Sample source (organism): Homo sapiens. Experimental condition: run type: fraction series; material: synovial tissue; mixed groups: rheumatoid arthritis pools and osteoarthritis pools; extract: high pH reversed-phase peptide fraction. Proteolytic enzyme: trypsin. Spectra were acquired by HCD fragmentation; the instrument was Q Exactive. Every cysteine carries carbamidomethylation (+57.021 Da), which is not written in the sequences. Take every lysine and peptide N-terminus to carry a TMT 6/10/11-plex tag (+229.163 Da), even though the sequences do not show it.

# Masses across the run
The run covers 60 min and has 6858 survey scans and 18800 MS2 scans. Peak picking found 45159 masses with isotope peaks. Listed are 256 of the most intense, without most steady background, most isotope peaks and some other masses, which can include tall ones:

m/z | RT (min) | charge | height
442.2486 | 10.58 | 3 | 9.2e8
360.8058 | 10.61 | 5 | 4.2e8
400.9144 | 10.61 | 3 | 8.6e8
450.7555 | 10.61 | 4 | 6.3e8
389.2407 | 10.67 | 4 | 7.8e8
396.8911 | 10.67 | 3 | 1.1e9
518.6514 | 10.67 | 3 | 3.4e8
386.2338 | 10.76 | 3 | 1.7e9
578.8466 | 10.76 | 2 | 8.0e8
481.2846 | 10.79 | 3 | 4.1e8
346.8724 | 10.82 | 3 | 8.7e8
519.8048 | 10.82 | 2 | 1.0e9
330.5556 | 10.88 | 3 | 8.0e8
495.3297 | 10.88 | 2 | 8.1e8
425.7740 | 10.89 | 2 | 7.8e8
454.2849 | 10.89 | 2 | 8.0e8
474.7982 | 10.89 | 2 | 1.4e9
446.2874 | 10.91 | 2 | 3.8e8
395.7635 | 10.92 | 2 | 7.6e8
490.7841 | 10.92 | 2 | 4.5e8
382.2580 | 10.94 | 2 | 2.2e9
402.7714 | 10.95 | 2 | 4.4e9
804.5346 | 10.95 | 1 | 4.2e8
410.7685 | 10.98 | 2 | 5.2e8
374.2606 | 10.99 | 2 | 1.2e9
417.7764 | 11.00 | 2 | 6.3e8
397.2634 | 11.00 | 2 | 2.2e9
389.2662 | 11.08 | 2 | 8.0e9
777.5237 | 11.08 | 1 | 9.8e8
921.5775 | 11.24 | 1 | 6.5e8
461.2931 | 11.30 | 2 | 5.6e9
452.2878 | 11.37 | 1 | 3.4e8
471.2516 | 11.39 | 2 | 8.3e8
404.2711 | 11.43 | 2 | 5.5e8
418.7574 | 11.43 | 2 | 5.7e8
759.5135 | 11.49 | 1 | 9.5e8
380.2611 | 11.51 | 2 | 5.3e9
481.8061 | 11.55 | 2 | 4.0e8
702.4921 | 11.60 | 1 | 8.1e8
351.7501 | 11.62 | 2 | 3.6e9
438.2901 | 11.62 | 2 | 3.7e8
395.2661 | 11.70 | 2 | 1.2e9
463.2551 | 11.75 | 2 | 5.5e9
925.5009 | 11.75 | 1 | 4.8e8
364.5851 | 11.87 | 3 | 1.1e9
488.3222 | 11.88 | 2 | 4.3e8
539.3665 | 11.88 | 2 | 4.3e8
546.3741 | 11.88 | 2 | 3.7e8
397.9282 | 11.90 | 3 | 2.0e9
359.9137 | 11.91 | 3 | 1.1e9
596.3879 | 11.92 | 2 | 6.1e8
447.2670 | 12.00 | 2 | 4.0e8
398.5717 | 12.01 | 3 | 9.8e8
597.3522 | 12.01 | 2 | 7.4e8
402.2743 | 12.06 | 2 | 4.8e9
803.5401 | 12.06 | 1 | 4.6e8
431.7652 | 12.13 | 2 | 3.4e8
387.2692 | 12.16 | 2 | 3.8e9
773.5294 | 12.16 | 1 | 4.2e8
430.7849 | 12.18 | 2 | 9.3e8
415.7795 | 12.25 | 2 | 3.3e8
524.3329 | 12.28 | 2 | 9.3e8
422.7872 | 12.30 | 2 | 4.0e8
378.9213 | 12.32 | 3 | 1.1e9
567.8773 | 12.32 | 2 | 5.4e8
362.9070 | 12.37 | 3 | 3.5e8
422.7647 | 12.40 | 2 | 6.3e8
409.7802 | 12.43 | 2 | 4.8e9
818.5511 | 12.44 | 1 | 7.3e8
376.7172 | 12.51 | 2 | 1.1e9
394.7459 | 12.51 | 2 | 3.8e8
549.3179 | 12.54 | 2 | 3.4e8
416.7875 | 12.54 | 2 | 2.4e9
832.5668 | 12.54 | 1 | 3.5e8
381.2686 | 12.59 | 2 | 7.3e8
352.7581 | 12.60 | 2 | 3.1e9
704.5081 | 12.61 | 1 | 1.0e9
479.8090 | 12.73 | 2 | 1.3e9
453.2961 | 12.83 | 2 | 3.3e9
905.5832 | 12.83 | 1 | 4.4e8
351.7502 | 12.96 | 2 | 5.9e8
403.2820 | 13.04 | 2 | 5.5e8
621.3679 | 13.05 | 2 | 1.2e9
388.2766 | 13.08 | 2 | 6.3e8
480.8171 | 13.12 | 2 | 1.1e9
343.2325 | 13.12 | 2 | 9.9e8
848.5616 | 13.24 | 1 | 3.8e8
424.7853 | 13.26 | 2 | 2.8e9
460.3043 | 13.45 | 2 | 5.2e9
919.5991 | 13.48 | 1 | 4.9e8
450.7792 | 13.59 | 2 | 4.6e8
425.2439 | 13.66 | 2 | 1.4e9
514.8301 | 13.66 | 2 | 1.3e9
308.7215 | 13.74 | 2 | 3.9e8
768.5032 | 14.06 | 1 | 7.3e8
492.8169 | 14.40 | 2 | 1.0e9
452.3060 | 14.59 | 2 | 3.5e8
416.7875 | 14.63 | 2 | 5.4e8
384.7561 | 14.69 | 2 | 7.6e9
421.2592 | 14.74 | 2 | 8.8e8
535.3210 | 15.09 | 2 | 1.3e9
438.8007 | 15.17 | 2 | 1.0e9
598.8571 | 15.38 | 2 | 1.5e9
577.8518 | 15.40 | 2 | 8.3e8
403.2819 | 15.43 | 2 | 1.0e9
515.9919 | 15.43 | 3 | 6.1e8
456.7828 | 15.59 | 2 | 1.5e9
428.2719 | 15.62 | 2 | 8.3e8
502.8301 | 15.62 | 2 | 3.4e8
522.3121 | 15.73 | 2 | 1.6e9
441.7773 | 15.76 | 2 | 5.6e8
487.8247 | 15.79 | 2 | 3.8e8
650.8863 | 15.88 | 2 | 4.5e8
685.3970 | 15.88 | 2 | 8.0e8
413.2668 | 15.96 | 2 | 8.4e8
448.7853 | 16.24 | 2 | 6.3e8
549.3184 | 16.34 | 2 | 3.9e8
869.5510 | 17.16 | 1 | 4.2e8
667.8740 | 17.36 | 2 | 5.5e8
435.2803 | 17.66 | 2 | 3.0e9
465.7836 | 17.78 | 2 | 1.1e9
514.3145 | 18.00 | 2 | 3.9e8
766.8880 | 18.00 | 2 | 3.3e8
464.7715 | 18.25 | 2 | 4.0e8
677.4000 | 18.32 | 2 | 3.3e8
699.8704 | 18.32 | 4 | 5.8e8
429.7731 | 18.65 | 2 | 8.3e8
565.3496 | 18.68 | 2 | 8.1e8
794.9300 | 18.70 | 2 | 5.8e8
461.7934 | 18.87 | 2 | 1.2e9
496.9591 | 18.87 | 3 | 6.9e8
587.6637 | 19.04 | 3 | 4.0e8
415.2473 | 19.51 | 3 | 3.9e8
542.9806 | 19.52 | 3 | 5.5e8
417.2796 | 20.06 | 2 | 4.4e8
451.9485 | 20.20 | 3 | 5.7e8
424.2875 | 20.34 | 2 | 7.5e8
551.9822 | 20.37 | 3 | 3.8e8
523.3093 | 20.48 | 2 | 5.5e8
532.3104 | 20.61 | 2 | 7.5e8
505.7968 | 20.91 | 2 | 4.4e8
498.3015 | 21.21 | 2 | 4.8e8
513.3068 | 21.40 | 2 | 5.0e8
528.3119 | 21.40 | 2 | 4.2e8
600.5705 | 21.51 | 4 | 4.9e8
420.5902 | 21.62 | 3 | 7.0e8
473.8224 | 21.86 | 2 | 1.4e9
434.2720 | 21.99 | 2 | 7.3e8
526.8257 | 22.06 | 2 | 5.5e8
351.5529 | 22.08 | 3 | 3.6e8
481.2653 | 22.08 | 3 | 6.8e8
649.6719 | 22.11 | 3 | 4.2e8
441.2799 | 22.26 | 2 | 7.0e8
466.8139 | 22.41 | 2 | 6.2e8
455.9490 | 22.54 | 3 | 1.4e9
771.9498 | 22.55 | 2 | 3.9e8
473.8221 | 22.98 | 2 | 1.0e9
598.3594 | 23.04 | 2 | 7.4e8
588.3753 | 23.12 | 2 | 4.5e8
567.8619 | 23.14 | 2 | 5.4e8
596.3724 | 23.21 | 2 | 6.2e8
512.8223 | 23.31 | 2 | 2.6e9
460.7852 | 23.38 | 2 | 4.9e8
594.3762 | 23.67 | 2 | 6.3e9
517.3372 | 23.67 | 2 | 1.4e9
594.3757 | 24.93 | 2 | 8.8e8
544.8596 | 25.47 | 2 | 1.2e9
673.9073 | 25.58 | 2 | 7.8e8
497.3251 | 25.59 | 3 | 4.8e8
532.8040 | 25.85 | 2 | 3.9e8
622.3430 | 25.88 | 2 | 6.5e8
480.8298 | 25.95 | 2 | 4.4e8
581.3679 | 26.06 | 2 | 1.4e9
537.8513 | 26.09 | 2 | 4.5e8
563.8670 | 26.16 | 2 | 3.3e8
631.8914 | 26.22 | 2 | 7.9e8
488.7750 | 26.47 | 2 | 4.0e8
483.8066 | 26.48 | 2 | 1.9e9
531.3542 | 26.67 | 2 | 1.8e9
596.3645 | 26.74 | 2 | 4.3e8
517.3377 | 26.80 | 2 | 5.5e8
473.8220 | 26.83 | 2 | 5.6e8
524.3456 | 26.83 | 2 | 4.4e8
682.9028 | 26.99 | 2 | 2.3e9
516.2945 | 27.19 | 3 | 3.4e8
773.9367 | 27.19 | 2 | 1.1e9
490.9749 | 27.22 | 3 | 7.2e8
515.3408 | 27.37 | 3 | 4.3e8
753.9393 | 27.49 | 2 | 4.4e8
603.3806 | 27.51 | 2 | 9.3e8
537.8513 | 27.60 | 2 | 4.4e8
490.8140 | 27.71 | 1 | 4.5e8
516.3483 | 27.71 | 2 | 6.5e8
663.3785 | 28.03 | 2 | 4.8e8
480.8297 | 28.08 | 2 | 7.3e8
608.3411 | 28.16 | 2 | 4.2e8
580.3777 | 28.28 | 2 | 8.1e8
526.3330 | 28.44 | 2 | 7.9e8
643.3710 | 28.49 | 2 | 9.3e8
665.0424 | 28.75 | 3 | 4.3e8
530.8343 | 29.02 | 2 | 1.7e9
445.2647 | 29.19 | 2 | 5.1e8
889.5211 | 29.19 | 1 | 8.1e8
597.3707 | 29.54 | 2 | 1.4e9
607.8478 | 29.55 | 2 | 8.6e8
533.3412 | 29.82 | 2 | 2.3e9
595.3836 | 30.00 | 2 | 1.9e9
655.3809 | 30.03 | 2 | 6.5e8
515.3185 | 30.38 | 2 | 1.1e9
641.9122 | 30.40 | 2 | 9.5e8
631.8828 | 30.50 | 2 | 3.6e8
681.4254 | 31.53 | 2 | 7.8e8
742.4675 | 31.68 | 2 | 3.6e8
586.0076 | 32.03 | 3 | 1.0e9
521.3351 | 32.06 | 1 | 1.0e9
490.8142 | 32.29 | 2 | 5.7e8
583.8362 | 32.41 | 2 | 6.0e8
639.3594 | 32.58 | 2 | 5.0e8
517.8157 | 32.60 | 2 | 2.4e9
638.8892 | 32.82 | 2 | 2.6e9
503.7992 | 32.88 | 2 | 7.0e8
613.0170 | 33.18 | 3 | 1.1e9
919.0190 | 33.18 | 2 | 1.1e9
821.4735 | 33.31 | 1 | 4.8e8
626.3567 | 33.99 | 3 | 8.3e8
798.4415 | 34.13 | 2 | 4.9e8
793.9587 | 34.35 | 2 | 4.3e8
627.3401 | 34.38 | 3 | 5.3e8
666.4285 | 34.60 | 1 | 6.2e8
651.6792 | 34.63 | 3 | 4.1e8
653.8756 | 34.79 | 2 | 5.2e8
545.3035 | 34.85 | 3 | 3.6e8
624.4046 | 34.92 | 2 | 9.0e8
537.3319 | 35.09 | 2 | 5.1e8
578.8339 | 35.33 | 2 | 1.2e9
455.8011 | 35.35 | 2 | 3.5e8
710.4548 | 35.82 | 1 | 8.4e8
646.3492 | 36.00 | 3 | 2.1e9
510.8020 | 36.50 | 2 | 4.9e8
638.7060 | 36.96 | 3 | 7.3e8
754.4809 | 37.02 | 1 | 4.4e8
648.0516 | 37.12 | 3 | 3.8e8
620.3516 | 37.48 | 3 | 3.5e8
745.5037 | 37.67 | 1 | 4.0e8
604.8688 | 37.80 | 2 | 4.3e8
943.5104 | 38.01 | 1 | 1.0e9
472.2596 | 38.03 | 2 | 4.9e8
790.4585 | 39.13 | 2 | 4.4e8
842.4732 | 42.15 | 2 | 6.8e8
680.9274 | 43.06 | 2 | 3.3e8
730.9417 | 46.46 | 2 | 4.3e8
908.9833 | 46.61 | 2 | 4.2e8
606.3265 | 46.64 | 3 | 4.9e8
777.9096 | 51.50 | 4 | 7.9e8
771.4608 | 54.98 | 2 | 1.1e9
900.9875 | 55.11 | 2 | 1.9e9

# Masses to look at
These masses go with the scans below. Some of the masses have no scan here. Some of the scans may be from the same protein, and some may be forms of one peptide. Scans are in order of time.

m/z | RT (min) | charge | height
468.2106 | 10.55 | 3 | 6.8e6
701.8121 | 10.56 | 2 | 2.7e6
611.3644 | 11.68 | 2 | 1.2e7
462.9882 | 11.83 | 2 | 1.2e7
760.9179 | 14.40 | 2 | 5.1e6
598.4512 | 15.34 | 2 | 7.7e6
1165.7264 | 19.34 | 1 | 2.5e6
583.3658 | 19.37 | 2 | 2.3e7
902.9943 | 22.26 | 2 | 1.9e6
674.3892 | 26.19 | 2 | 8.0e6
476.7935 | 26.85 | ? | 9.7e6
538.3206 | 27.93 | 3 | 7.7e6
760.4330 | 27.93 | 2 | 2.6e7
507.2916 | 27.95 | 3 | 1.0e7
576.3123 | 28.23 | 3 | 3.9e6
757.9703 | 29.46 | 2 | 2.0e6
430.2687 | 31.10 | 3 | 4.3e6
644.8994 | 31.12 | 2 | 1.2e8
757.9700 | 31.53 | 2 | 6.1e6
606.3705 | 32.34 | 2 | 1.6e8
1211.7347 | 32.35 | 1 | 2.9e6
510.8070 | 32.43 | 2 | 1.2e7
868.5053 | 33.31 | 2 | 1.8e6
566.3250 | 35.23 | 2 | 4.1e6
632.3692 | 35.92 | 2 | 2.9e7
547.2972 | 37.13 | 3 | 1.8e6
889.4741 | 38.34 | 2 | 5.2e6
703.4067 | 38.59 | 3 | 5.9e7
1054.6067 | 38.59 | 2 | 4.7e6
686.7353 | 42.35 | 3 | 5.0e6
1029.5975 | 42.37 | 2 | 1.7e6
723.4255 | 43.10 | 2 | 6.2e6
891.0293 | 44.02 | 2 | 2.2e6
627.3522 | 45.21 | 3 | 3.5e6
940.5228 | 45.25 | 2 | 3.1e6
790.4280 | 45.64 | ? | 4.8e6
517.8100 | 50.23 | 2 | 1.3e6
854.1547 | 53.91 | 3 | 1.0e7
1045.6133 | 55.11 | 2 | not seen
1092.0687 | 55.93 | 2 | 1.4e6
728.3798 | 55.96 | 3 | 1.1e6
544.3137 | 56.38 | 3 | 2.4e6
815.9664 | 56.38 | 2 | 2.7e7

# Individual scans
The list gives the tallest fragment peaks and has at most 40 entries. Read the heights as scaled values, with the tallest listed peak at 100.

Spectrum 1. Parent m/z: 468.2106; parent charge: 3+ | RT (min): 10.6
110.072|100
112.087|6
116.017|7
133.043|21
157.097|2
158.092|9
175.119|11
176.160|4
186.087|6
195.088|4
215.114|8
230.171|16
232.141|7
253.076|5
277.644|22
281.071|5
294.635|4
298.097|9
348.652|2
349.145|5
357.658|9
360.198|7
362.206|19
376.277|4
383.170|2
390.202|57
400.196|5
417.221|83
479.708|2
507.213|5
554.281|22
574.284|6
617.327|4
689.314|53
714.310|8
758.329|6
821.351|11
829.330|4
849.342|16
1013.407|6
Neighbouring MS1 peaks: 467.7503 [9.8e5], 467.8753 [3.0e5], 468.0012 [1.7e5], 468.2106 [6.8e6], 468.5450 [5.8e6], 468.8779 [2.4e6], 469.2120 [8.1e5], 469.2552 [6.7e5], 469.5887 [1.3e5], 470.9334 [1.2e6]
ID: CPSDCHGQGR
Conf.: 99%
Competing matches: none close
From: Tenascin (TNC, P24821)
Interpreted peaks:
110.072	immonium H
417.221	y4
390.202	b1
689.314	b4
277.644	y5++
554.281	y5
133.043	immonium C(cam)
362.206	a1
230.171	intact tag
849.342	b5
821.351	a5
175.119	y1
158.092	y1-NH3
357.658	y6++
298.097	int. CH
714.310	y6
215.114	y2-NH3
360.198	y3
232.141	y2
112.087	immonium R-NH3
574.284	b3
1013.407	y9
186.087	int. GQ
349.145	y6-NH3++
400.196	y4-NH3
507.213	y9++
195.088	int. HG
829.330	y7

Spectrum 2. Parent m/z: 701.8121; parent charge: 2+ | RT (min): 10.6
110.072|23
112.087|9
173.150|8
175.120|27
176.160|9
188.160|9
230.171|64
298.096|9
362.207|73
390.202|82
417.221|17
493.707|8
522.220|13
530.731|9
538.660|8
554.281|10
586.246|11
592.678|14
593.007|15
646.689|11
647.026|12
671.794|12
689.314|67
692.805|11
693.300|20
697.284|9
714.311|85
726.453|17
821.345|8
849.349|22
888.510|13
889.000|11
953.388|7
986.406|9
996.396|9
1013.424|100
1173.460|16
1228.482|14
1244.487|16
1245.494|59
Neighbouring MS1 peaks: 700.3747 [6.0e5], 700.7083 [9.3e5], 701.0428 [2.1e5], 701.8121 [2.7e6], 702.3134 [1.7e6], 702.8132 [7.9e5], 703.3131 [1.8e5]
Same neutral mass as scan 1, in a different charge state and at about the same time. The peaks in common include scan 1's b1, b4, b5, y1, y4, y5, y6 and y9.
ID: CPSDCHGQGR
Conf.: 99%
Competing matches: none close
From: Tenascin (TNC, P24821)
Interpreted peaks:
1013.424	y9
714.311	y6
390.202	b1
362.207	a1
689.314	b4
230.171	intact tag
175.120	y1
110.072	immonium H
849.349	b5
693.300	p-NH3++
417.221	y4
522.220	b7++
586.246	b8++
692.805	p-H2O++
554.281	y5
986.406	b6
996.396	y9-NH3
298.096	int. CH
112.087	immonium R-NH3
697.284	y6-NH3
821.345	a5
493.707	b6++

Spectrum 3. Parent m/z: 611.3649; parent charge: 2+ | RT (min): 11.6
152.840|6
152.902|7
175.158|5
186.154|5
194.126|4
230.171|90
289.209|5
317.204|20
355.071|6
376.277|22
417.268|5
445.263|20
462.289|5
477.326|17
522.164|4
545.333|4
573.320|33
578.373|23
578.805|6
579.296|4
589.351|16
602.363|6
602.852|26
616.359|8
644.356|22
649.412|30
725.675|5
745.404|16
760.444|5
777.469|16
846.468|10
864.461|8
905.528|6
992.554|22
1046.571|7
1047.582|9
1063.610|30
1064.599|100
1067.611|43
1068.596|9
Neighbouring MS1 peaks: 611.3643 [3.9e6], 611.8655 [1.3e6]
ID: SQQATTK
Conf.: 99%
Competing matches: none close
From: Tenascin (TNC, P24821)
Interpreted peaks:
230.171	intact tag
573.320	b3
649.412	y4
602.852	p-NH3++
578.373	y3
376.277	y1
644.356	b4
445.263	b2
317.204	b1
477.326	y2
777.469	y5
745.404	b5
616.359	a4
905.528	y6
602.363	p-H2O++
289.209	a1
417.268	a2
760.444	y5-NH3

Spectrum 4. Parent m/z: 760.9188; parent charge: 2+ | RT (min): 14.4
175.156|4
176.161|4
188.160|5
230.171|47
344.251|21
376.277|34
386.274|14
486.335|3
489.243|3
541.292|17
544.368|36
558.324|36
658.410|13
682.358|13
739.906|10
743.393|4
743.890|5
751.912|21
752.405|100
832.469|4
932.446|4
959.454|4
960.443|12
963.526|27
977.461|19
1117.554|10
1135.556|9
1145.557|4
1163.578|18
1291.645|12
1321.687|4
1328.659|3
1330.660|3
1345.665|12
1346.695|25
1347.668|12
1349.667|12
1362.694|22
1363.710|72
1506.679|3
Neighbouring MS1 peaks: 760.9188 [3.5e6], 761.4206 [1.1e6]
ID: RGDMSSNPAK
Conf.: 99%
Competing matches: none close
From: Tenascin (TNC, P24821)
Interpreted peaks:
752.405	p-NH3++
230.171	intact tag
544.368	y3
558.324	b3
376.277	y1
963.526	y7
751.912	p-H2O++
977.461	b7
541.292	b3-NH3
386.274	b1
658.410	y4
960.443	b7-NH3
1117.554	y9-H2O
1135.556	y9
832.469	y6
1145.557	b9
959.454	b7-H2O
489.243	b7++

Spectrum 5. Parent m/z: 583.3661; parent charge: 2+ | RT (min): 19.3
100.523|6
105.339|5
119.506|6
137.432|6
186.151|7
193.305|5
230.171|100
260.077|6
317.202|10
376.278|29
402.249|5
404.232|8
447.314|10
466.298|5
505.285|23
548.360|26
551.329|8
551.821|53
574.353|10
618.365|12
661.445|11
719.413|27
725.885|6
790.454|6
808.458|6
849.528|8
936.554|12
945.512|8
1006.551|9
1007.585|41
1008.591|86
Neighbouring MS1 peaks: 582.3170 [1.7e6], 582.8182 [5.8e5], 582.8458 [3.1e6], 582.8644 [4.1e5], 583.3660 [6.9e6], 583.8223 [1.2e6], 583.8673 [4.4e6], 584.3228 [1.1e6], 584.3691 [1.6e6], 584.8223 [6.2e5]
ID: SSTITAK
Conf.: 99%
Competing matches: none close
From: Tenascin (TNC, P24821)
Interpreted peaks:
230.171	intact tag
376.278	y1
719.413	b5
548.360	y3
505.285	b3
618.365	b4
661.445	y4
317.202	b1
447.314	y2
574.353	p-H2O++
849.528	y6
404.232	b2
790.454	b6

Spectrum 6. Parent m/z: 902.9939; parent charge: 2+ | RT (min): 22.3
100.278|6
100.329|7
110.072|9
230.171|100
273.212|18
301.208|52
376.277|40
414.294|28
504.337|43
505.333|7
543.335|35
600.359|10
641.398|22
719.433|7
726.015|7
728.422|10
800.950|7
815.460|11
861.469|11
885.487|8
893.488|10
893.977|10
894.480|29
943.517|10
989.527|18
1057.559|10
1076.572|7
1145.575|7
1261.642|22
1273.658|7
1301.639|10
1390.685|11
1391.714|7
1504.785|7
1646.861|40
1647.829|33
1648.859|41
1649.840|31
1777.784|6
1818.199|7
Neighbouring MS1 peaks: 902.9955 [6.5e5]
ID: AIEGFNQSSHQK via the M+1 peak
Conf.: 99%
Competing matches: none close
From: UDP-N-acetylhexosamine pyrophosphorylase (UAP1, Q16222)
Interpreted peaks:
230.171	intact tag
301.208	b1
504.337	y2
376.277	y1
543.335	b3
894.480	p-NH3++ M+1
414.294	b2
641.398	y3
1261.642	y9
273.212	a1
989.527	b7
861.469	b6
1390.685	y10
815.460	y5
600.359	b4
893.977	p-NH3++
893.488	p-H2O++
728.422	y4
943.517	y6
1057.559	y7
110.072	immonium H
1076.572	b8
1145.575	b9-H2O

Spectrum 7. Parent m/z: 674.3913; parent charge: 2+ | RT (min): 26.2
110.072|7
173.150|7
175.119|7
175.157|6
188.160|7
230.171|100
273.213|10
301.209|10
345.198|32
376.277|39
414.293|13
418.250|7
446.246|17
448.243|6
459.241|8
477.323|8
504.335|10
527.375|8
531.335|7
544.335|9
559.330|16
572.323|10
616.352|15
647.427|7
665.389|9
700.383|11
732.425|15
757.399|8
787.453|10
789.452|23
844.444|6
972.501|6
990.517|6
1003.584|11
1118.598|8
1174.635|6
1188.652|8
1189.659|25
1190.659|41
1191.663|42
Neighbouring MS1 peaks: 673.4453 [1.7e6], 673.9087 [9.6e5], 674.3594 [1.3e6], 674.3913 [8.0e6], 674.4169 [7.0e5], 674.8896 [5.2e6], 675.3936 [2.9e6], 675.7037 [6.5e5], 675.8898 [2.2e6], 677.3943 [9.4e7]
ID: DTLGPMQK
Conf.: 99%
Competing matches: none close
From: Eukaryotic translation initiation factor 3 subunit G (EIF3G, O75821)
Interpreted peaks:
230.171	intact tag
376.277	y1
345.198	b1
789.452	y5
446.246	b2
559.330	b3
616.352	b4
732.425	y4
1003.584	y7
504.335	y2
665.389	p-H2O++
531.335	a3
418.250	a2
844.444	b6
972.501	b7

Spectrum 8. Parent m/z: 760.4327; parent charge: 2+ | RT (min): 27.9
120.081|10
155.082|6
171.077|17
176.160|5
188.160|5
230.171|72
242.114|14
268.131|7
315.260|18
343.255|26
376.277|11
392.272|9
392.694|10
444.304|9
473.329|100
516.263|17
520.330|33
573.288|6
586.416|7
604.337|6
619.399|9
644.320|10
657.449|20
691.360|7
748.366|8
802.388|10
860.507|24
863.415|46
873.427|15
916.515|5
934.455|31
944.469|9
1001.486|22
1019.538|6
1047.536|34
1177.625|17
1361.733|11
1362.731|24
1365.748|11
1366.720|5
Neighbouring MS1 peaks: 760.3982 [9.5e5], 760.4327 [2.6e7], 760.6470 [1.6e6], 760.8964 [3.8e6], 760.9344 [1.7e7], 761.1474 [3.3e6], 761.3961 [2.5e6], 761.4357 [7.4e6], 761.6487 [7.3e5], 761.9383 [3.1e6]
ID: ITCSGDALPK
Conf.: 99%
Competing matches: none close
From: Immunoglobulin lambda variable 3-10 (IGLV3-10, A0A075B6K4) (or a close relative)
Interpreted peaks:
473.329	y2
230.171	intact tag
863.415	b6
1047.536	b8
934.455	b7
343.255	b1
657.449	y4
315.260	a1
1177.625	y9
376.277	y1
444.304	b2
691.360	b4
586.416	y3
1019.538	a8
604.337	b3

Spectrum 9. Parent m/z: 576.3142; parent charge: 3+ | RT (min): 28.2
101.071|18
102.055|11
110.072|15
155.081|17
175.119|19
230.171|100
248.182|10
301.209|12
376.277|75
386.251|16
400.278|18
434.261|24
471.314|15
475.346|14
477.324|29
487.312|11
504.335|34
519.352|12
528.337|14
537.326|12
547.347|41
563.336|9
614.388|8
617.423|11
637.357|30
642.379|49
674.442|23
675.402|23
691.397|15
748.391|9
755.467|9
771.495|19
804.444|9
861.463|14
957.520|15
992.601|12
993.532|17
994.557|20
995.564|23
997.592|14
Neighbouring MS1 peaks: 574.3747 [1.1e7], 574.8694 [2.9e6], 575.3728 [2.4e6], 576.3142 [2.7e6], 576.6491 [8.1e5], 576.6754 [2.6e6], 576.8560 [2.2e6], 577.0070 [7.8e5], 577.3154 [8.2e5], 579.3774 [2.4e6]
ID: FGIQEGTQCTK
Conf.: 99%
Competing matches: none close
From: Collectin-12 (COLEC12, Q5KU26)
Interpreted peaks:
230.171	intact tag
376.277	y1
547.347	b3
637.357	y3
477.324	y2
434.261	b2
675.402	b4
101.071	immonium Q
861.463	b6
519.352	a3
102.055	immonium E
804.444	b5
748.391	y4-NH3

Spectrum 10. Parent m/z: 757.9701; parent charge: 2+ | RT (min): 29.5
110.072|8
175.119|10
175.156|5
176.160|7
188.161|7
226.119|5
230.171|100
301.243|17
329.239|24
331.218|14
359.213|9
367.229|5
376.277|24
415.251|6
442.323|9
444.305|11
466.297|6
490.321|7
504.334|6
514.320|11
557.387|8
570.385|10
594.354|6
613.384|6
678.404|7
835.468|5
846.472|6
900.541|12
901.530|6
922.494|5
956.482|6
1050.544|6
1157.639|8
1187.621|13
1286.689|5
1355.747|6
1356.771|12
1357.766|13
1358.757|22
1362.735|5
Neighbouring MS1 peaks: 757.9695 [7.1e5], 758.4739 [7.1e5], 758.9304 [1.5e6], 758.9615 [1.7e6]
ID: VIQVQEVNK
Conf.: 99%
Competing matches: none close
From: Tenascin (TNC, P24821)
Interpreted peaks:
230.171	intact tag
329.239	b1
376.277	y1
301.243	a1
570.385	b3
442.323	b2
490.321	y2

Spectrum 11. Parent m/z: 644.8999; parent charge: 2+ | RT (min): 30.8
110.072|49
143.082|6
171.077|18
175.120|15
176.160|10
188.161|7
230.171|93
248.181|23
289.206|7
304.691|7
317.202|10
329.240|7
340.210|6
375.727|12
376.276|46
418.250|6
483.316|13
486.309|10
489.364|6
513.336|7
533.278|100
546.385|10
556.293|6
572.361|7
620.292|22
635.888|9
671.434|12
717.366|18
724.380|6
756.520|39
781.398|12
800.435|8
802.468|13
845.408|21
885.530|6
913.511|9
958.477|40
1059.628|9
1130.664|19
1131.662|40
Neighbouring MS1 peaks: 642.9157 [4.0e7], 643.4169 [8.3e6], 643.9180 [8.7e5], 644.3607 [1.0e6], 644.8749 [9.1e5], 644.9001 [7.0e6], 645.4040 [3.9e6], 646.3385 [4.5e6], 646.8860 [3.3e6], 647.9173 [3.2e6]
ID: STDLPGLK
Conf.: 95%
Competing matches: none close
From: Tenascin (TNC, P24821)
Interpreted peaks:
533.278	b3
230.171	intact tag
376.276	y1
756.520	y5
317.202	b1
546.385	y3
913.511	b7
635.888	p-H2O++
800.435	b6
289.206	a1
489.364	y2
418.250	b2
885.530	a7

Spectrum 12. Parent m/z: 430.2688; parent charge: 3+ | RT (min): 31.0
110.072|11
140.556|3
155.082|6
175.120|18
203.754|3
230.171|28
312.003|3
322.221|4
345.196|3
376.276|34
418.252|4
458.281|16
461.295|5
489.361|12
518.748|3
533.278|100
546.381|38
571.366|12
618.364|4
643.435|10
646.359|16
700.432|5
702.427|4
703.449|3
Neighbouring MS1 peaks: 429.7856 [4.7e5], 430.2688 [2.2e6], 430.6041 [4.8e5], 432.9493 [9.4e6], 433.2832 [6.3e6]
Same neutral mass as scan 11, at another charge and at about the same time. The peaks in common include that scan's b2, b3, y1, y2 and y3.
ID: STDLPGLK
Conf.: 99%
Competing matches: none close
From: Tenascin (TNC, P24821)
Interpreted peaks:
533.278	b3
546.381	y3
376.276	y1
230.171	intact tag
646.359	b4
489.361	y2
643.435	y4
155.082	int. PG
418.252	b2
322.221	y4++
618.364	a4

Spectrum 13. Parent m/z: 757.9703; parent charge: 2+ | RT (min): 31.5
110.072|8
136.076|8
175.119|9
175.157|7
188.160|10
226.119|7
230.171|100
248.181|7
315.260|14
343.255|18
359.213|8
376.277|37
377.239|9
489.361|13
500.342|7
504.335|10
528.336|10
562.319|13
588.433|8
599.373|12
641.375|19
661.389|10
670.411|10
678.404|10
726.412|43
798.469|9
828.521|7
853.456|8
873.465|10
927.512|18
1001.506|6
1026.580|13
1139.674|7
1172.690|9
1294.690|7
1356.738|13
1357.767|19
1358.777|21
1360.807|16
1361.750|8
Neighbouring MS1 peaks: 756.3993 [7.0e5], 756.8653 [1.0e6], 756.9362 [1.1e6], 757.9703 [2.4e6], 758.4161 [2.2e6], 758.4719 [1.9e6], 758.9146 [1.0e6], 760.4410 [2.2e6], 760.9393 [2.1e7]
ID: LGGAAAQEVIK
Conf.: 99%
Competing matches: none close
From: NEDD8-activating enzyme E1 regulatory subunit (NAE1, Q13564)
Interpreted peaks:
230.171	intact tag
376.277	y1
927.512	b8
343.255	b1
315.260	a1
489.361	y2
1026.580	b9
599.373	b5
670.411	b6
528.336	b4
798.469	b7
1172.690	y10
588.433	y3
500.342	a4
1139.674	b10

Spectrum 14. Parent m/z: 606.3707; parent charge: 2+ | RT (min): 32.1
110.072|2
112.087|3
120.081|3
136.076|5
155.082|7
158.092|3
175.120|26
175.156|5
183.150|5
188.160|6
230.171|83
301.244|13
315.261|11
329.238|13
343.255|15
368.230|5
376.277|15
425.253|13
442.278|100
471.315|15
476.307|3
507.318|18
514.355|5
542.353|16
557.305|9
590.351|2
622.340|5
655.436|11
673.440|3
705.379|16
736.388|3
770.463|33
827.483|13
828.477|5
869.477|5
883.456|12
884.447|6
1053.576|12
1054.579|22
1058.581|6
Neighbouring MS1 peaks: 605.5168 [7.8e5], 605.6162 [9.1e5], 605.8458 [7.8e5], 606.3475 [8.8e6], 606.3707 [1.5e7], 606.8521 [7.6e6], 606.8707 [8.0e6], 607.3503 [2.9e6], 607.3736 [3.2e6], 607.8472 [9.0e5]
ID: IQALN[Deamidated]GPLR
Conf.: 99%
Competing matches: none close
From: Tenascin (TNC, P24821)
Interpreted peaks:
442.278	y4
230.171	intact tag
770.463	b5
175.120	y1
542.353	b3
343.255	b1
471.315	b2
425.253	y4-NH3
827.483	b6
315.261	a1
655.436	b4
557.305	y5
155.082	int. GP
368.230	y3-NH3
869.477	y8
514.355	a3
112.087	immonium R-NH3
158.092	y1-NH3

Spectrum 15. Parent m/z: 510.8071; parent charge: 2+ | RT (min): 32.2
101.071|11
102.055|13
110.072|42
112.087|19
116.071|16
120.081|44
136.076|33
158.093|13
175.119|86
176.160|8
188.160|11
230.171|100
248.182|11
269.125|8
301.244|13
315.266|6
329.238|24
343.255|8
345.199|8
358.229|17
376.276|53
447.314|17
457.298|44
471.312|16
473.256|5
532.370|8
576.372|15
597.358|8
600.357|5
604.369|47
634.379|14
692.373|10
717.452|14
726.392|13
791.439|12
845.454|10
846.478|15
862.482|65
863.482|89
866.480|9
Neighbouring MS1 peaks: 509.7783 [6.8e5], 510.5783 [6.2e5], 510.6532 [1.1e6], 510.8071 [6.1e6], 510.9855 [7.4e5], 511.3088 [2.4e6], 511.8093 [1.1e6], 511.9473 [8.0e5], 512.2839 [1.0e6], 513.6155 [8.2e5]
ID: GAVFLER
Conf.: 95%
Competing matches: none close
From: Complement C2 (C2, P06681)
Interpreted peaks:
230.171	intact tag
175.119	y1
604.369	b4
457.298	b3
120.081	immonium F
112.087	immonium R-NH3
358.229	b2
576.372	a4
717.452	b5
158.093	y1-NH3
102.055	immonium E

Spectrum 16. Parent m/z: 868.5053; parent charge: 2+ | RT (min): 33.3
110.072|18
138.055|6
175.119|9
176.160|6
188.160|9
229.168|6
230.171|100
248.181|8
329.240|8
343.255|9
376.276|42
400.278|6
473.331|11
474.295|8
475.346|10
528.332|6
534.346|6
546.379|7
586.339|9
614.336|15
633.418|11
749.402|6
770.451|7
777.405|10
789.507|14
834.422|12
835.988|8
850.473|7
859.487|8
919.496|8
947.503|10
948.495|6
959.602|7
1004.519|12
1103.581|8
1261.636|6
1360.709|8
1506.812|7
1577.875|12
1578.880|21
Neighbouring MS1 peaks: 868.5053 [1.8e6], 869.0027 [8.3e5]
ID: PGTEYGIGVSAVK
Conf.: 99%
Competing matches: none close
From: Tenascin (TNC, P24821)
Interpreted peaks:
230.171	intact tag
376.276	y1
614.336	b4
789.507	y6
834.422	b6
1004.519	b8
633.418	y4
947.503	b7
777.405	b5
475.346	y2
586.339	a4
859.487	p-H2O++
1360.709	b12
1103.581	b9
959.602	y8
546.379	y3
749.402	a5

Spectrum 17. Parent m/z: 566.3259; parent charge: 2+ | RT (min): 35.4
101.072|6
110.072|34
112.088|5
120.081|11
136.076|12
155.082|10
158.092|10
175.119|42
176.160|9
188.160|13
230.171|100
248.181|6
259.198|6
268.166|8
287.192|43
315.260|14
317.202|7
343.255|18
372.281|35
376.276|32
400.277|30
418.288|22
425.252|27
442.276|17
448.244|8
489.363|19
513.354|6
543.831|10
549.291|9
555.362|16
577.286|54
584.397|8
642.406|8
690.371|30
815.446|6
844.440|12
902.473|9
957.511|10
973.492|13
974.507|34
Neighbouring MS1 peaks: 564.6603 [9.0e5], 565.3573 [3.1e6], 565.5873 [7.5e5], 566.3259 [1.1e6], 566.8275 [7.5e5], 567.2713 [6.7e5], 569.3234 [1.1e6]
ID: SMEIPGLR
Conf.: 99%
Competing matches: none close
From: Tenascin (TNC, P24821)
Interpreted peaks:
230.171	intact tag
577.286	b3
175.119	y1
690.371	b4
425.252	y4-NH3
442.276	y4
555.362	y5
844.440	b6
158.092	y1-NH3
549.291	a3
448.244	b2
268.166	int. IPG
317.202	b1
815.446	y7
112.088	immonium R-NH3

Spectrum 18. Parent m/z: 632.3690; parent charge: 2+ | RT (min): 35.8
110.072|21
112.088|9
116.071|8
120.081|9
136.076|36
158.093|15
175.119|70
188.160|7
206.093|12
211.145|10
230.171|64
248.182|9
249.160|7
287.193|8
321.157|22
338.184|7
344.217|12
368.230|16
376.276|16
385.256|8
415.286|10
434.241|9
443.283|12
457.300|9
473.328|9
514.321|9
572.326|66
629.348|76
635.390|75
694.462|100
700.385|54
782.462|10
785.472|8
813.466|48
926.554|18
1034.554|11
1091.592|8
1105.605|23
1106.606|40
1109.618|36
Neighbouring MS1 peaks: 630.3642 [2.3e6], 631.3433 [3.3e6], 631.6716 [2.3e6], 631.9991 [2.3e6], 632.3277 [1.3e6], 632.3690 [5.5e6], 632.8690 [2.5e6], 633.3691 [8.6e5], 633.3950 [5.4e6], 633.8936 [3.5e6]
ID: GGVADALLYR
Conf.: 99%
Competing matches: none close
From: Cytochrome c oxidase subunit 7A2, mitochondrial (COX7A2, P14406)
Interpreted peaks:
629.348	b5
635.390	y5
175.119	y1
230.171	intact tag
700.385	b6
813.466	b7
136.076	immonium Y
321.157	y2-NH3
926.554	b8
158.093	y1-NH3
443.283	b3
344.217	b2
415.286	a3
112.088	immonium R-NH3
514.321	b4
434.241	y3-NH3
287.193	b1
785.472	a7
338.184	y2

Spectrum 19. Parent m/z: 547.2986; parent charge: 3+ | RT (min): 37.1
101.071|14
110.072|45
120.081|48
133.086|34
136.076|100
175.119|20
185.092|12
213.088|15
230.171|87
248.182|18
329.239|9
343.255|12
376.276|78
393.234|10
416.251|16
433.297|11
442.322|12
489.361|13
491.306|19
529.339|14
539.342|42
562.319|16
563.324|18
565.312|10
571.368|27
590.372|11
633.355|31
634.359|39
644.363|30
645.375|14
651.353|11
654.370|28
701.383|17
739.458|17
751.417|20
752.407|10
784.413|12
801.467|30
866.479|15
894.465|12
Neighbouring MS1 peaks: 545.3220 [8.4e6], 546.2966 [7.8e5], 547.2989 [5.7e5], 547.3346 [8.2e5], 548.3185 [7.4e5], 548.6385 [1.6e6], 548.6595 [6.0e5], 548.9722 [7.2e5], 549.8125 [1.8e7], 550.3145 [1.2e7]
ID: WLDGTSPDYK
Conf.: 99%
Competing matches: none close
From: Collectin-12 (COLEC12, Q5KU26)
Interpreted peaks:
136.076	immonium Y
230.171	intact tag
376.276	y1
539.342	y2
644.363	b3
654.370	y3
751.417	y4
701.383	b4
416.251	b1
529.339	b2
784.413	b5-H2O

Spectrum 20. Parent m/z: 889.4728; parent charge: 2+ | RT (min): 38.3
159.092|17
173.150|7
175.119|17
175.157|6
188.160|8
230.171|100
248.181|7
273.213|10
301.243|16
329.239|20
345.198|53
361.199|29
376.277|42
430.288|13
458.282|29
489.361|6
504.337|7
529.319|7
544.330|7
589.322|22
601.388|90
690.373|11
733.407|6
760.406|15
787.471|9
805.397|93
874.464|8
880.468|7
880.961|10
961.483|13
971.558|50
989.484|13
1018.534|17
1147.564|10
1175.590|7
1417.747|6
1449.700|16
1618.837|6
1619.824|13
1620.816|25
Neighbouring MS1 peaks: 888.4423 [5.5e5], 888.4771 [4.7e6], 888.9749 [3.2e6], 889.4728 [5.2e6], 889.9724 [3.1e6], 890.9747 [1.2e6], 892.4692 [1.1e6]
ID: VSQTDNSITLEWR
Conf.: 99%
Competing matches: none close
From: Tenascin (TNC, P24821)
Interpreted peaks:
230.171	intact tag
361.199	y2
329.239	b1
159.092	immonium W
1018.534	y8
175.119	y1
1449.700	y12
301.243	a1
760.406	b5
961.483	b7
880.961	p-NH3++
880.468	p-H2O++
544.330	b3
1417.747	b11

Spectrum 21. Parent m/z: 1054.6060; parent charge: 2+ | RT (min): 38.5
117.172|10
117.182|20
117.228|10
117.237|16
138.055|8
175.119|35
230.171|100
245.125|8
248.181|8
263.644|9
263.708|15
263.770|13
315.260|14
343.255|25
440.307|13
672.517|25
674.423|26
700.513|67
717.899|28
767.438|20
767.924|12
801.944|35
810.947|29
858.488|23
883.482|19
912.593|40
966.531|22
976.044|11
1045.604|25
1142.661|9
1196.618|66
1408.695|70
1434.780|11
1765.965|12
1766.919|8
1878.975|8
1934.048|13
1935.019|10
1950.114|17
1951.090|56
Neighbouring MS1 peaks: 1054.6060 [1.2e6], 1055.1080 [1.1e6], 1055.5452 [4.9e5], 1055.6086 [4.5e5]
ID: LKPDTEYEVSLISR
Conf.: 99%
Competing matches: none close
From: Tenascin (TNC, P24821)
Interpreted peaks:
230.171	intact tag
1408.695	y12
700.513	b2
1196.618	y10
912.593	b4
801.944	b10-H2O++
175.119	y1
810.947	b10++
717.899	b8++
674.423	y6
1045.604	p-H2O++
672.517	a2
343.255	b1
858.488	b11-H2O++
966.531	y8
767.438	b9++
883.482	y13++
315.260	a1
1765.965	y13
1434.780	b8
245.125	y2-NH3

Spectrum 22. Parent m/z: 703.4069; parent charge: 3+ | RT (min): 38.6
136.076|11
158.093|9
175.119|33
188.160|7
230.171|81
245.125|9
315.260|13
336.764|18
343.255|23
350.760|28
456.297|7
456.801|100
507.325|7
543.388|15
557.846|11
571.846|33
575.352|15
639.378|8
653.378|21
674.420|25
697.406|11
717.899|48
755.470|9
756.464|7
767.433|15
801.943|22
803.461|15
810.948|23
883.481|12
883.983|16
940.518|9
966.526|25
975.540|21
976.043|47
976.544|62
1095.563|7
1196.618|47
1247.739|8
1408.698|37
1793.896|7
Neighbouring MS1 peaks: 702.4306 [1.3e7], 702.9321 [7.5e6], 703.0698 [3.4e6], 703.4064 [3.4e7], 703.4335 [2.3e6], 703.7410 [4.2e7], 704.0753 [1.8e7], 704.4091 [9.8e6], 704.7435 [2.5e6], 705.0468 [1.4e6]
Same neutral mass as scan 21, in a different charge state and at about the same time. Recurring here: scan 21's b9++, b10++, y1, y6, y8, y10, y12 and y13++.
ID: LKPDTEYEVSLISR
Conf.: 99%
Competing matches: none close
From: Tenascin (TNC, P24821)
Interpreted peaks:
456.801	b4++
230.171	intact tag
717.899	b8++
1196.618	y10
1408.698	y12
571.846	b6++
175.119	y1
350.760	b2++
674.420	y6
966.526	y8
810.948	b10++
343.255	b1
801.943	b10-H2O++
653.378	b7++
883.983	y13++ M+1
767.433	b9++
803.461	y7
575.352	y5
315.260	a1
883.481	y13++
136.076	immonium Y
697.406	p-H2O+++
158.093	y1-NH3
245.125	y2-NH3
507.325	b5++
1095.563	y9

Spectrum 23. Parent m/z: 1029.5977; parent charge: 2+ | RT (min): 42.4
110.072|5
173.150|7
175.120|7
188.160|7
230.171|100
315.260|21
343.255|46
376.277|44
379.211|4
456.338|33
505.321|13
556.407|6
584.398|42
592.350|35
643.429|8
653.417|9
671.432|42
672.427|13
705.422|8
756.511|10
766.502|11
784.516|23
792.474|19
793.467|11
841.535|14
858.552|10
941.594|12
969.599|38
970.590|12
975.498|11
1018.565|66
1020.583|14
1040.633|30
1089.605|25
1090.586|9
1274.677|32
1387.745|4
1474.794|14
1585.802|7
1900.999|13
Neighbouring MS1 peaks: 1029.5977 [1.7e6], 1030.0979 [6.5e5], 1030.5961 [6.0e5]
ID: LLQSIGQAPESISEK
Conf.: 99%
Competing matches: none close
From: NEDD8-activating enzyme E1 regulatory subunit (NAE1, Q13564)
Interpreted peaks:
230.171	intact tag
1018.565	y7
343.255	b1
376.277	y1
671.432	b4
584.398	b3
969.599	b7
592.350	y3
456.338	b2
1274.677	y10
1040.633	b8
1089.605	y8
784.516	b5
315.260	a1
792.474	y5
841.535	b6
1474.794	y12
1020.583	p-H2O++
505.321	y2
941.594	a7
766.502	b5-H2O
653.417	b4-H2O
556.407	a3
1387.745	y11

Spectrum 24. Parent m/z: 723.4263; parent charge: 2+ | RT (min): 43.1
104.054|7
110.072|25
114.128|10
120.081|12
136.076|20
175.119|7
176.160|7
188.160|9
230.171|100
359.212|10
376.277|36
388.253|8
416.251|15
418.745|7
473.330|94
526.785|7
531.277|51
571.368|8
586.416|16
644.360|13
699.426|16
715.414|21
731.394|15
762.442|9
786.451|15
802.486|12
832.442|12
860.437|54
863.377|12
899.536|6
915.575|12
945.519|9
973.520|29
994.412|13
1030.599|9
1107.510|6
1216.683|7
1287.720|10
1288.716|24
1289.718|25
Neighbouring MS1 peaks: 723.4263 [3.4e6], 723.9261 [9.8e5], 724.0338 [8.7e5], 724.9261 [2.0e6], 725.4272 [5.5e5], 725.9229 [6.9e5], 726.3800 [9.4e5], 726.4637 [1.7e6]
ID: WDLSELPK
Conf.: 99%
Competing matches: none close
From: Probable ATP-dependent RNA helicase DDX17 (DDX17, Q92841)
Interpreted peaks:
230.171	intact tag
473.330	y2
860.437	b5
531.277	b2
376.277	y1
973.520	b6
586.416	y3
416.251	b1
731.394	b4
644.360	b3
915.575	y6
832.442	a5
802.486	y5
1030.599	y7
388.253	a1

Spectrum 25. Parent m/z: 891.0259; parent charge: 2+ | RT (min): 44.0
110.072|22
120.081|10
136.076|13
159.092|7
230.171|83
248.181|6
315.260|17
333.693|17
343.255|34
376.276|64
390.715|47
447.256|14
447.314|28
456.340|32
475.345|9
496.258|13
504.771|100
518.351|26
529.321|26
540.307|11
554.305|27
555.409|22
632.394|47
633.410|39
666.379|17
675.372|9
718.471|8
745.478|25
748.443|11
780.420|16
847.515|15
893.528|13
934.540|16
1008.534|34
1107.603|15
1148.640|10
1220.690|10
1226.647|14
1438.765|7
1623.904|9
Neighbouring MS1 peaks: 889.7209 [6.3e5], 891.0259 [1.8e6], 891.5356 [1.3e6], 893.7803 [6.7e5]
ID: LLVYESVDGTVK
Conf.: 99%
Competing matches: none close
From: Tenascin (TNC, P24821)
Interpreted peaks:
230.171	intact tag
376.276	y1
633.410	y4
343.255	b1
456.340	b2
555.409	b3
315.260	a1
934.540	b6
847.515	b5
1226.647	y9
136.076	immonium Y
748.443	y5
1148.640	b8
475.345	y2
718.471	b4

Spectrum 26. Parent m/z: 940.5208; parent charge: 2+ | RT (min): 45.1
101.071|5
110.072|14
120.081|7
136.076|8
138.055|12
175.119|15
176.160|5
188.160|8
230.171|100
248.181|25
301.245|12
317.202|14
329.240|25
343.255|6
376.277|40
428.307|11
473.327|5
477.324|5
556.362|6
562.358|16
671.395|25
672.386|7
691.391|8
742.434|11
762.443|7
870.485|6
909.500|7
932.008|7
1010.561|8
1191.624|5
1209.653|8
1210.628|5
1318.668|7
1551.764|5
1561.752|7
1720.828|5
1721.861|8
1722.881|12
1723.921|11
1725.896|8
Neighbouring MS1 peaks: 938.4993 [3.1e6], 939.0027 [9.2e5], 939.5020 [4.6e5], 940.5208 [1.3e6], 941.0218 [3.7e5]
ID: VVQDAQTFAEWK
Conf.: 99%
Competing matches: none close
From: Alpha-N-acetylgalactosaminidase (NAGA, P17050)
Interpreted peaks:
230.171	intact tag
376.277	y1
329.240	b1
671.395	b4
562.358	y2
301.245	a1
742.434	b5
428.307	b2
691.391	y3
1209.653	y8
1010.561	y6
120.081	immonium F
762.443	y4
909.500	y5
932.008	p-NH3++
1318.668	b10
556.362	b3
870.485	b6
1191.624	y8-H2O
101.071	immonium Q

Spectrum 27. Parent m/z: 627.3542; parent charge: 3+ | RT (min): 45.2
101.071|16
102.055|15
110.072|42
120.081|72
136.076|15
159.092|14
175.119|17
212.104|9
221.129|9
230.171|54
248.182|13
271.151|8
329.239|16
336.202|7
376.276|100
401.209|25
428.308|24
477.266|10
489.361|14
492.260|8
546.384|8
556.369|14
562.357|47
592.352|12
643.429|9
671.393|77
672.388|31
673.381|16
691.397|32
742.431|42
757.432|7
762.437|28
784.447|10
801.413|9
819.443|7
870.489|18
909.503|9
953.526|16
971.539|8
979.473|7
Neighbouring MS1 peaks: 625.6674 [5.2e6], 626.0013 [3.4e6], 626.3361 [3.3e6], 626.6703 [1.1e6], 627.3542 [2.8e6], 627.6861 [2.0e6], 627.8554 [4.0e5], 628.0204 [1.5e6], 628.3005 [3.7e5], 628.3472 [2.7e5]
The same neutral mass as scan 26, at another charge and at about the same time. Recurring here: that scan's b4, b5, b6, y1, y2, y3, y4 and y5.
ID: VVQDAQTFAEWK
Conf.: 90%
Competing matches: none close
From: Alpha-N-acetylgalactosaminidase (NAGA, P17050)
Interpreted peaks:
376.276	y1
671.393	b4
120.081	immonium F
230.171	intact tag
562.357	y2
742.431	b5
691.397	y3
762.437	y4
428.308	b2
870.489	b6
101.071	immonium Q
329.239	b1
953.526	b7-H2O
102.055	immonium E
556.369	b3
159.092	immonium W
909.503	y5
971.539	b7

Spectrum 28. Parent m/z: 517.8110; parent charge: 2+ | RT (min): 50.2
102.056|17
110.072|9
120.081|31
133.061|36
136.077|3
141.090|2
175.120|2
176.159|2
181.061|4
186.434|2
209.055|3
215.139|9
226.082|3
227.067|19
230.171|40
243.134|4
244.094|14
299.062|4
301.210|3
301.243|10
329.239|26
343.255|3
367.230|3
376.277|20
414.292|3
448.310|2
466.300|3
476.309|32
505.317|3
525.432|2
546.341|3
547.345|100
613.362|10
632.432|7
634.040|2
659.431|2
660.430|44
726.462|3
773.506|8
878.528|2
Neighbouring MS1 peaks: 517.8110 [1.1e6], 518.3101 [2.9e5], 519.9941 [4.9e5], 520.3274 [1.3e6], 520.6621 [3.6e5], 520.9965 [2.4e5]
ID: VFAILEN
Conf.: 98%
Competing matches: none close
From: Tenascin (TNC, P24821) (or a close relative)
Interpreted peaks:
547.345	b3
660.430	b4
230.171	intact tag
133.061	y1
476.309	b2
120.081	immonium F
329.239	b1
102.056	immonium E
244.094	y2-H2O
301.243	a1
215.139	int. LE-CO
773.506	b5
632.432	a4
243.134	int. LE
448.310	a2

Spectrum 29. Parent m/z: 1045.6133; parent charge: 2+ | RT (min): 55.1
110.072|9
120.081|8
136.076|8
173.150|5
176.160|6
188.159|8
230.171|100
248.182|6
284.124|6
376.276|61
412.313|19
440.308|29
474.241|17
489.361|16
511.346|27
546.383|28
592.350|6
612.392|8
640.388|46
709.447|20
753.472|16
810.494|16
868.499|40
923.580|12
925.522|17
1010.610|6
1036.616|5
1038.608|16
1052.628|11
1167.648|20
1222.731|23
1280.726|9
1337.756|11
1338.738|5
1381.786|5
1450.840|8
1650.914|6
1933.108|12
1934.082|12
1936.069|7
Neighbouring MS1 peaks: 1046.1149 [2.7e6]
ID: PLAEIDGIELTYGIK
Conf.: 99%
Competing matches: none close
From: Tenascin (TNC, P24821)
Interpreted peaks:
230.171	intact tag
376.276	y1
640.388	b4
868.499	b6
440.308	b2
546.383	y3
511.346	b3
1222.731	y9
1167.648	b9
709.447	y4
412.313	a2
925.522	b7
1038.608	b8
810.494	y5
489.361	y2
753.472	b5
923.580	y6
1052.628	y7
1337.756	y10
1280.726	b10
612.392	a4
1450.840	y11
136.076	immonium Y
1650.914	y13
1010.610	a8
1381.786	b11
1036.616	p-H2O++

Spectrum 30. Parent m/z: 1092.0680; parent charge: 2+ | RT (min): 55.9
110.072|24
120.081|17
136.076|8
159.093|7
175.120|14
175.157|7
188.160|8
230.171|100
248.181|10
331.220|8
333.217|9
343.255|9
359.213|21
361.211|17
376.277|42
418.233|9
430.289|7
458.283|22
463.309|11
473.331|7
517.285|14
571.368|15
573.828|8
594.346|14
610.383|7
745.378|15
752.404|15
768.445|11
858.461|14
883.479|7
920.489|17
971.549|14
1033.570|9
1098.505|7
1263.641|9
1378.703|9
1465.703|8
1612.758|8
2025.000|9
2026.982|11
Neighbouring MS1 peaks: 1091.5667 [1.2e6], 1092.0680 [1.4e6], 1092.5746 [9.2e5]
ID: EVIFSDITENSATVSWR
Conf.: 90%
Competing matches: none close
From: Tenascin (TNC, P24821)
Interpreted peaks:
230.171	intact tag
458.283	b2
359.213	b1
120.081	immonium F
920.489	b6
571.368	b3
175.120	y1
1263.641	y11
1033.570	b7
1465.703	y13
331.220	a1
1612.758	y14
430.289	a2
159.093	immonium W

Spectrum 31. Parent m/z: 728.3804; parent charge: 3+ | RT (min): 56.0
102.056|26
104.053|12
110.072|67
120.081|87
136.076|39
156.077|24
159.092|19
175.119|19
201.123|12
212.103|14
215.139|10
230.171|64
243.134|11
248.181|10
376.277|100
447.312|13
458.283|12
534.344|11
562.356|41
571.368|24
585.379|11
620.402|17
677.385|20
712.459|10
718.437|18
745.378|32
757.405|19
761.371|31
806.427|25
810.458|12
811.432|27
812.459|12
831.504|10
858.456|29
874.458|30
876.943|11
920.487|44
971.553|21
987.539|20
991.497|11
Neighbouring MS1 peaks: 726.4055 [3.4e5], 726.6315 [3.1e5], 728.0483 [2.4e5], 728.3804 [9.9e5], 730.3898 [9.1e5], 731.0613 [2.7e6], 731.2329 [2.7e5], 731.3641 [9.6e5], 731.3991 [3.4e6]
Same neutral mass as scan 30, in a different charge state and at about the same time. Recurring here: that scan's b2, b3 and y1.
ID: EVIFSDITENSATVSWR
Conf.: 90%
Competing matches: none close
From: Tenascin (TNC, P24821)
Interpreted peaks:
120.081	immonium F
230.171	intact tag
102.056	immonium E
571.368	b3
175.119	y1
159.092	immonium W
718.437	b4
458.283	b2

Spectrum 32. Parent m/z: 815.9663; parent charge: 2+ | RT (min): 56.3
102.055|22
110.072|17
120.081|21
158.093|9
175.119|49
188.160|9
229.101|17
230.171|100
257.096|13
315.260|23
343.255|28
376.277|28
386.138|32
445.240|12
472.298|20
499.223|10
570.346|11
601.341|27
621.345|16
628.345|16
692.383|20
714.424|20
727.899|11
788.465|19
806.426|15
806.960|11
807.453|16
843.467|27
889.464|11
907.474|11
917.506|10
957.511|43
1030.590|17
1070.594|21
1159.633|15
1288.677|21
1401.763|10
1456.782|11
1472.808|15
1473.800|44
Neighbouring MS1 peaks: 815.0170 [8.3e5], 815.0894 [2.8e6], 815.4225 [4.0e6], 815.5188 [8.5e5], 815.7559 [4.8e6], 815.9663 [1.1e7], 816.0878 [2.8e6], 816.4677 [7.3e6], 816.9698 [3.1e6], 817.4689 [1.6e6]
ID: LEELENLVSSLR
Conf.: 99%
Competing matches: none close
From: Tenascin (TNC, P24821)
Interpreted peaks:
230.171	intact tag
175.119	y1
957.511	b6
343.255	b1
843.467	b5
601.341	b3
315.260	a1
102.055	immonium E
1288.677	y11
1070.594	b7
714.424	b4
472.298	b2
788.465	y7
1030.590	y9
807.453	p-NH3++
1159.633	y10
445.240	y4-NH3
806.960	p-H2O++
917.506	y8
158.093	y1-NH3
Probable second peptide in the scan: DLYANTVLSGGTTMYPGIADR (3+), giving b3 621.345, y6 628.345, b4 692.383, b5 806.426, b6 907.474

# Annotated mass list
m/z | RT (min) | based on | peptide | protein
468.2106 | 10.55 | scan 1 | CPSDCHGQGR | TNC
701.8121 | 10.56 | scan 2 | CPSDCHGQGR | TNC
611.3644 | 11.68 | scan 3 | SQQATTK | TNC
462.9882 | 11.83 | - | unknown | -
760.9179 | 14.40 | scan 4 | RGDMSSNPAK | TNC
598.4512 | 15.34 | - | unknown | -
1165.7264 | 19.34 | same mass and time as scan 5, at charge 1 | SSTITAK | TNC
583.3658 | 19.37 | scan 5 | SSTITAK | TNC
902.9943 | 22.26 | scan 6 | AIEGFNQSSHQK via the M+1 peak | UAP1
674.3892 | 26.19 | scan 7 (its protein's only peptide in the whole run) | DTLGPMQK | EIF3G (rests on one peptide)
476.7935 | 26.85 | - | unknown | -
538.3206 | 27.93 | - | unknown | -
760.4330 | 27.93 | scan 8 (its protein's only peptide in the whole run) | ITCSGDALPK | IGLV3-10 (or a close relative) (rests on one peptide)
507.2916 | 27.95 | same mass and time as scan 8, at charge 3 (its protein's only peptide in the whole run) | ITCSGDALPK | IGLV3-10 (or a close relative) (rests on one peptide)
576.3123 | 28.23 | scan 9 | FGIQEGTQCTK | COLEC12
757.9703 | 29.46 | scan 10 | VIQVQEVNK | TNC
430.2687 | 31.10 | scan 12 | STDLPGLK | TNC
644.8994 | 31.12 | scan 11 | STDLPGLK | TNC
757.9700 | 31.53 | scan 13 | LGGAAAQEVIK | NAE1
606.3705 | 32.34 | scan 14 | IQALN[Deamidated]GPLR | TNC
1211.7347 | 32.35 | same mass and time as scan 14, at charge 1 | IQALN[Deamidated]GPLR | TNC
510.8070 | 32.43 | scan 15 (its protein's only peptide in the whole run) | GAVFLER | C2 (rests on one peptide)
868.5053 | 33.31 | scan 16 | PGTEYGIGVSAVK | TNC
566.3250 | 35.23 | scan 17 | SMEIPGLR | TNC
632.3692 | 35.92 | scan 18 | GGVADALLYR | COX7A2
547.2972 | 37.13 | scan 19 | WLDGTSPDYK | COLEC12
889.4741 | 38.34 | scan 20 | VSQTDNSITLEWR | TNC
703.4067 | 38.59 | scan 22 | LKPDTEYEVSLISR | TNC
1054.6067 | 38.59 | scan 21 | LKPDTEYEVSLISR | TNC
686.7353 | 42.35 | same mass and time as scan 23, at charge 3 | LLQSIGQAPESISEK | NAE1
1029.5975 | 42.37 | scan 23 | LLQSIGQAPESISEK | NAE1
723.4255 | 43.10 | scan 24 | WDLSELPK | DDX17
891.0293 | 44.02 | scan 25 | LLVYESVDGTVK | TNC
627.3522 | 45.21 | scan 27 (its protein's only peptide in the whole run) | VVQDAQTFAEWK | NAGA (rests on one peptide)
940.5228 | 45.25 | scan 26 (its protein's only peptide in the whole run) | VVQDAQTFAEWK | NAGA (rests on one peptide)
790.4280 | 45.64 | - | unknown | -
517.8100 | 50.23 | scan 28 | VFAILEN | TNC (or a close relative)
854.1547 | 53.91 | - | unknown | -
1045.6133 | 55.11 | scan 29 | PLAEIDGIELTYGIK | TNC
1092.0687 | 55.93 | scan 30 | EVIFSDITENSATVSWR | TNC
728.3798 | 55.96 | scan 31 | EVIFSDITENSATVSWR | TNC
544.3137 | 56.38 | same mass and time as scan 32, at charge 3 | LEELENLVSSLR | TNC
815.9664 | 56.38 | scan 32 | LEELENLVSSLR | TNC

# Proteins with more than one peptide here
- Scans 1, 2, 3, 4, 5, 10, 11, 12, 14, 16, 17, 20, 21, 22, 25, 28, 29, 30, 31 and 32: 16 peptides of Tenascin (TNC, P24821). These scans cover residues 126-137, 563-572, 692-698, 826-840, 863-886, 902-914, 943-949, 957-969, 1219-1226, 1310-1317, 1378-1386, 1715-1731, 1876-1882, 1918-1929 and 1955-1963 of its 2201 residues. 1 of the peptides could also come from a close relative.
- Scans 9 and 19: 2 peptides of Collectin-12 (COLEC12, Q5KU26). These scans cover residues 19-29 and 679-688 of its 742 residues.
- Scans 13 and 23: 2 peptides of NEDD8-activating enzyme E1 regulatory subunit (NAE1, Q13564). These scans cover residues 364-378 and 497-507 of its 534 residues.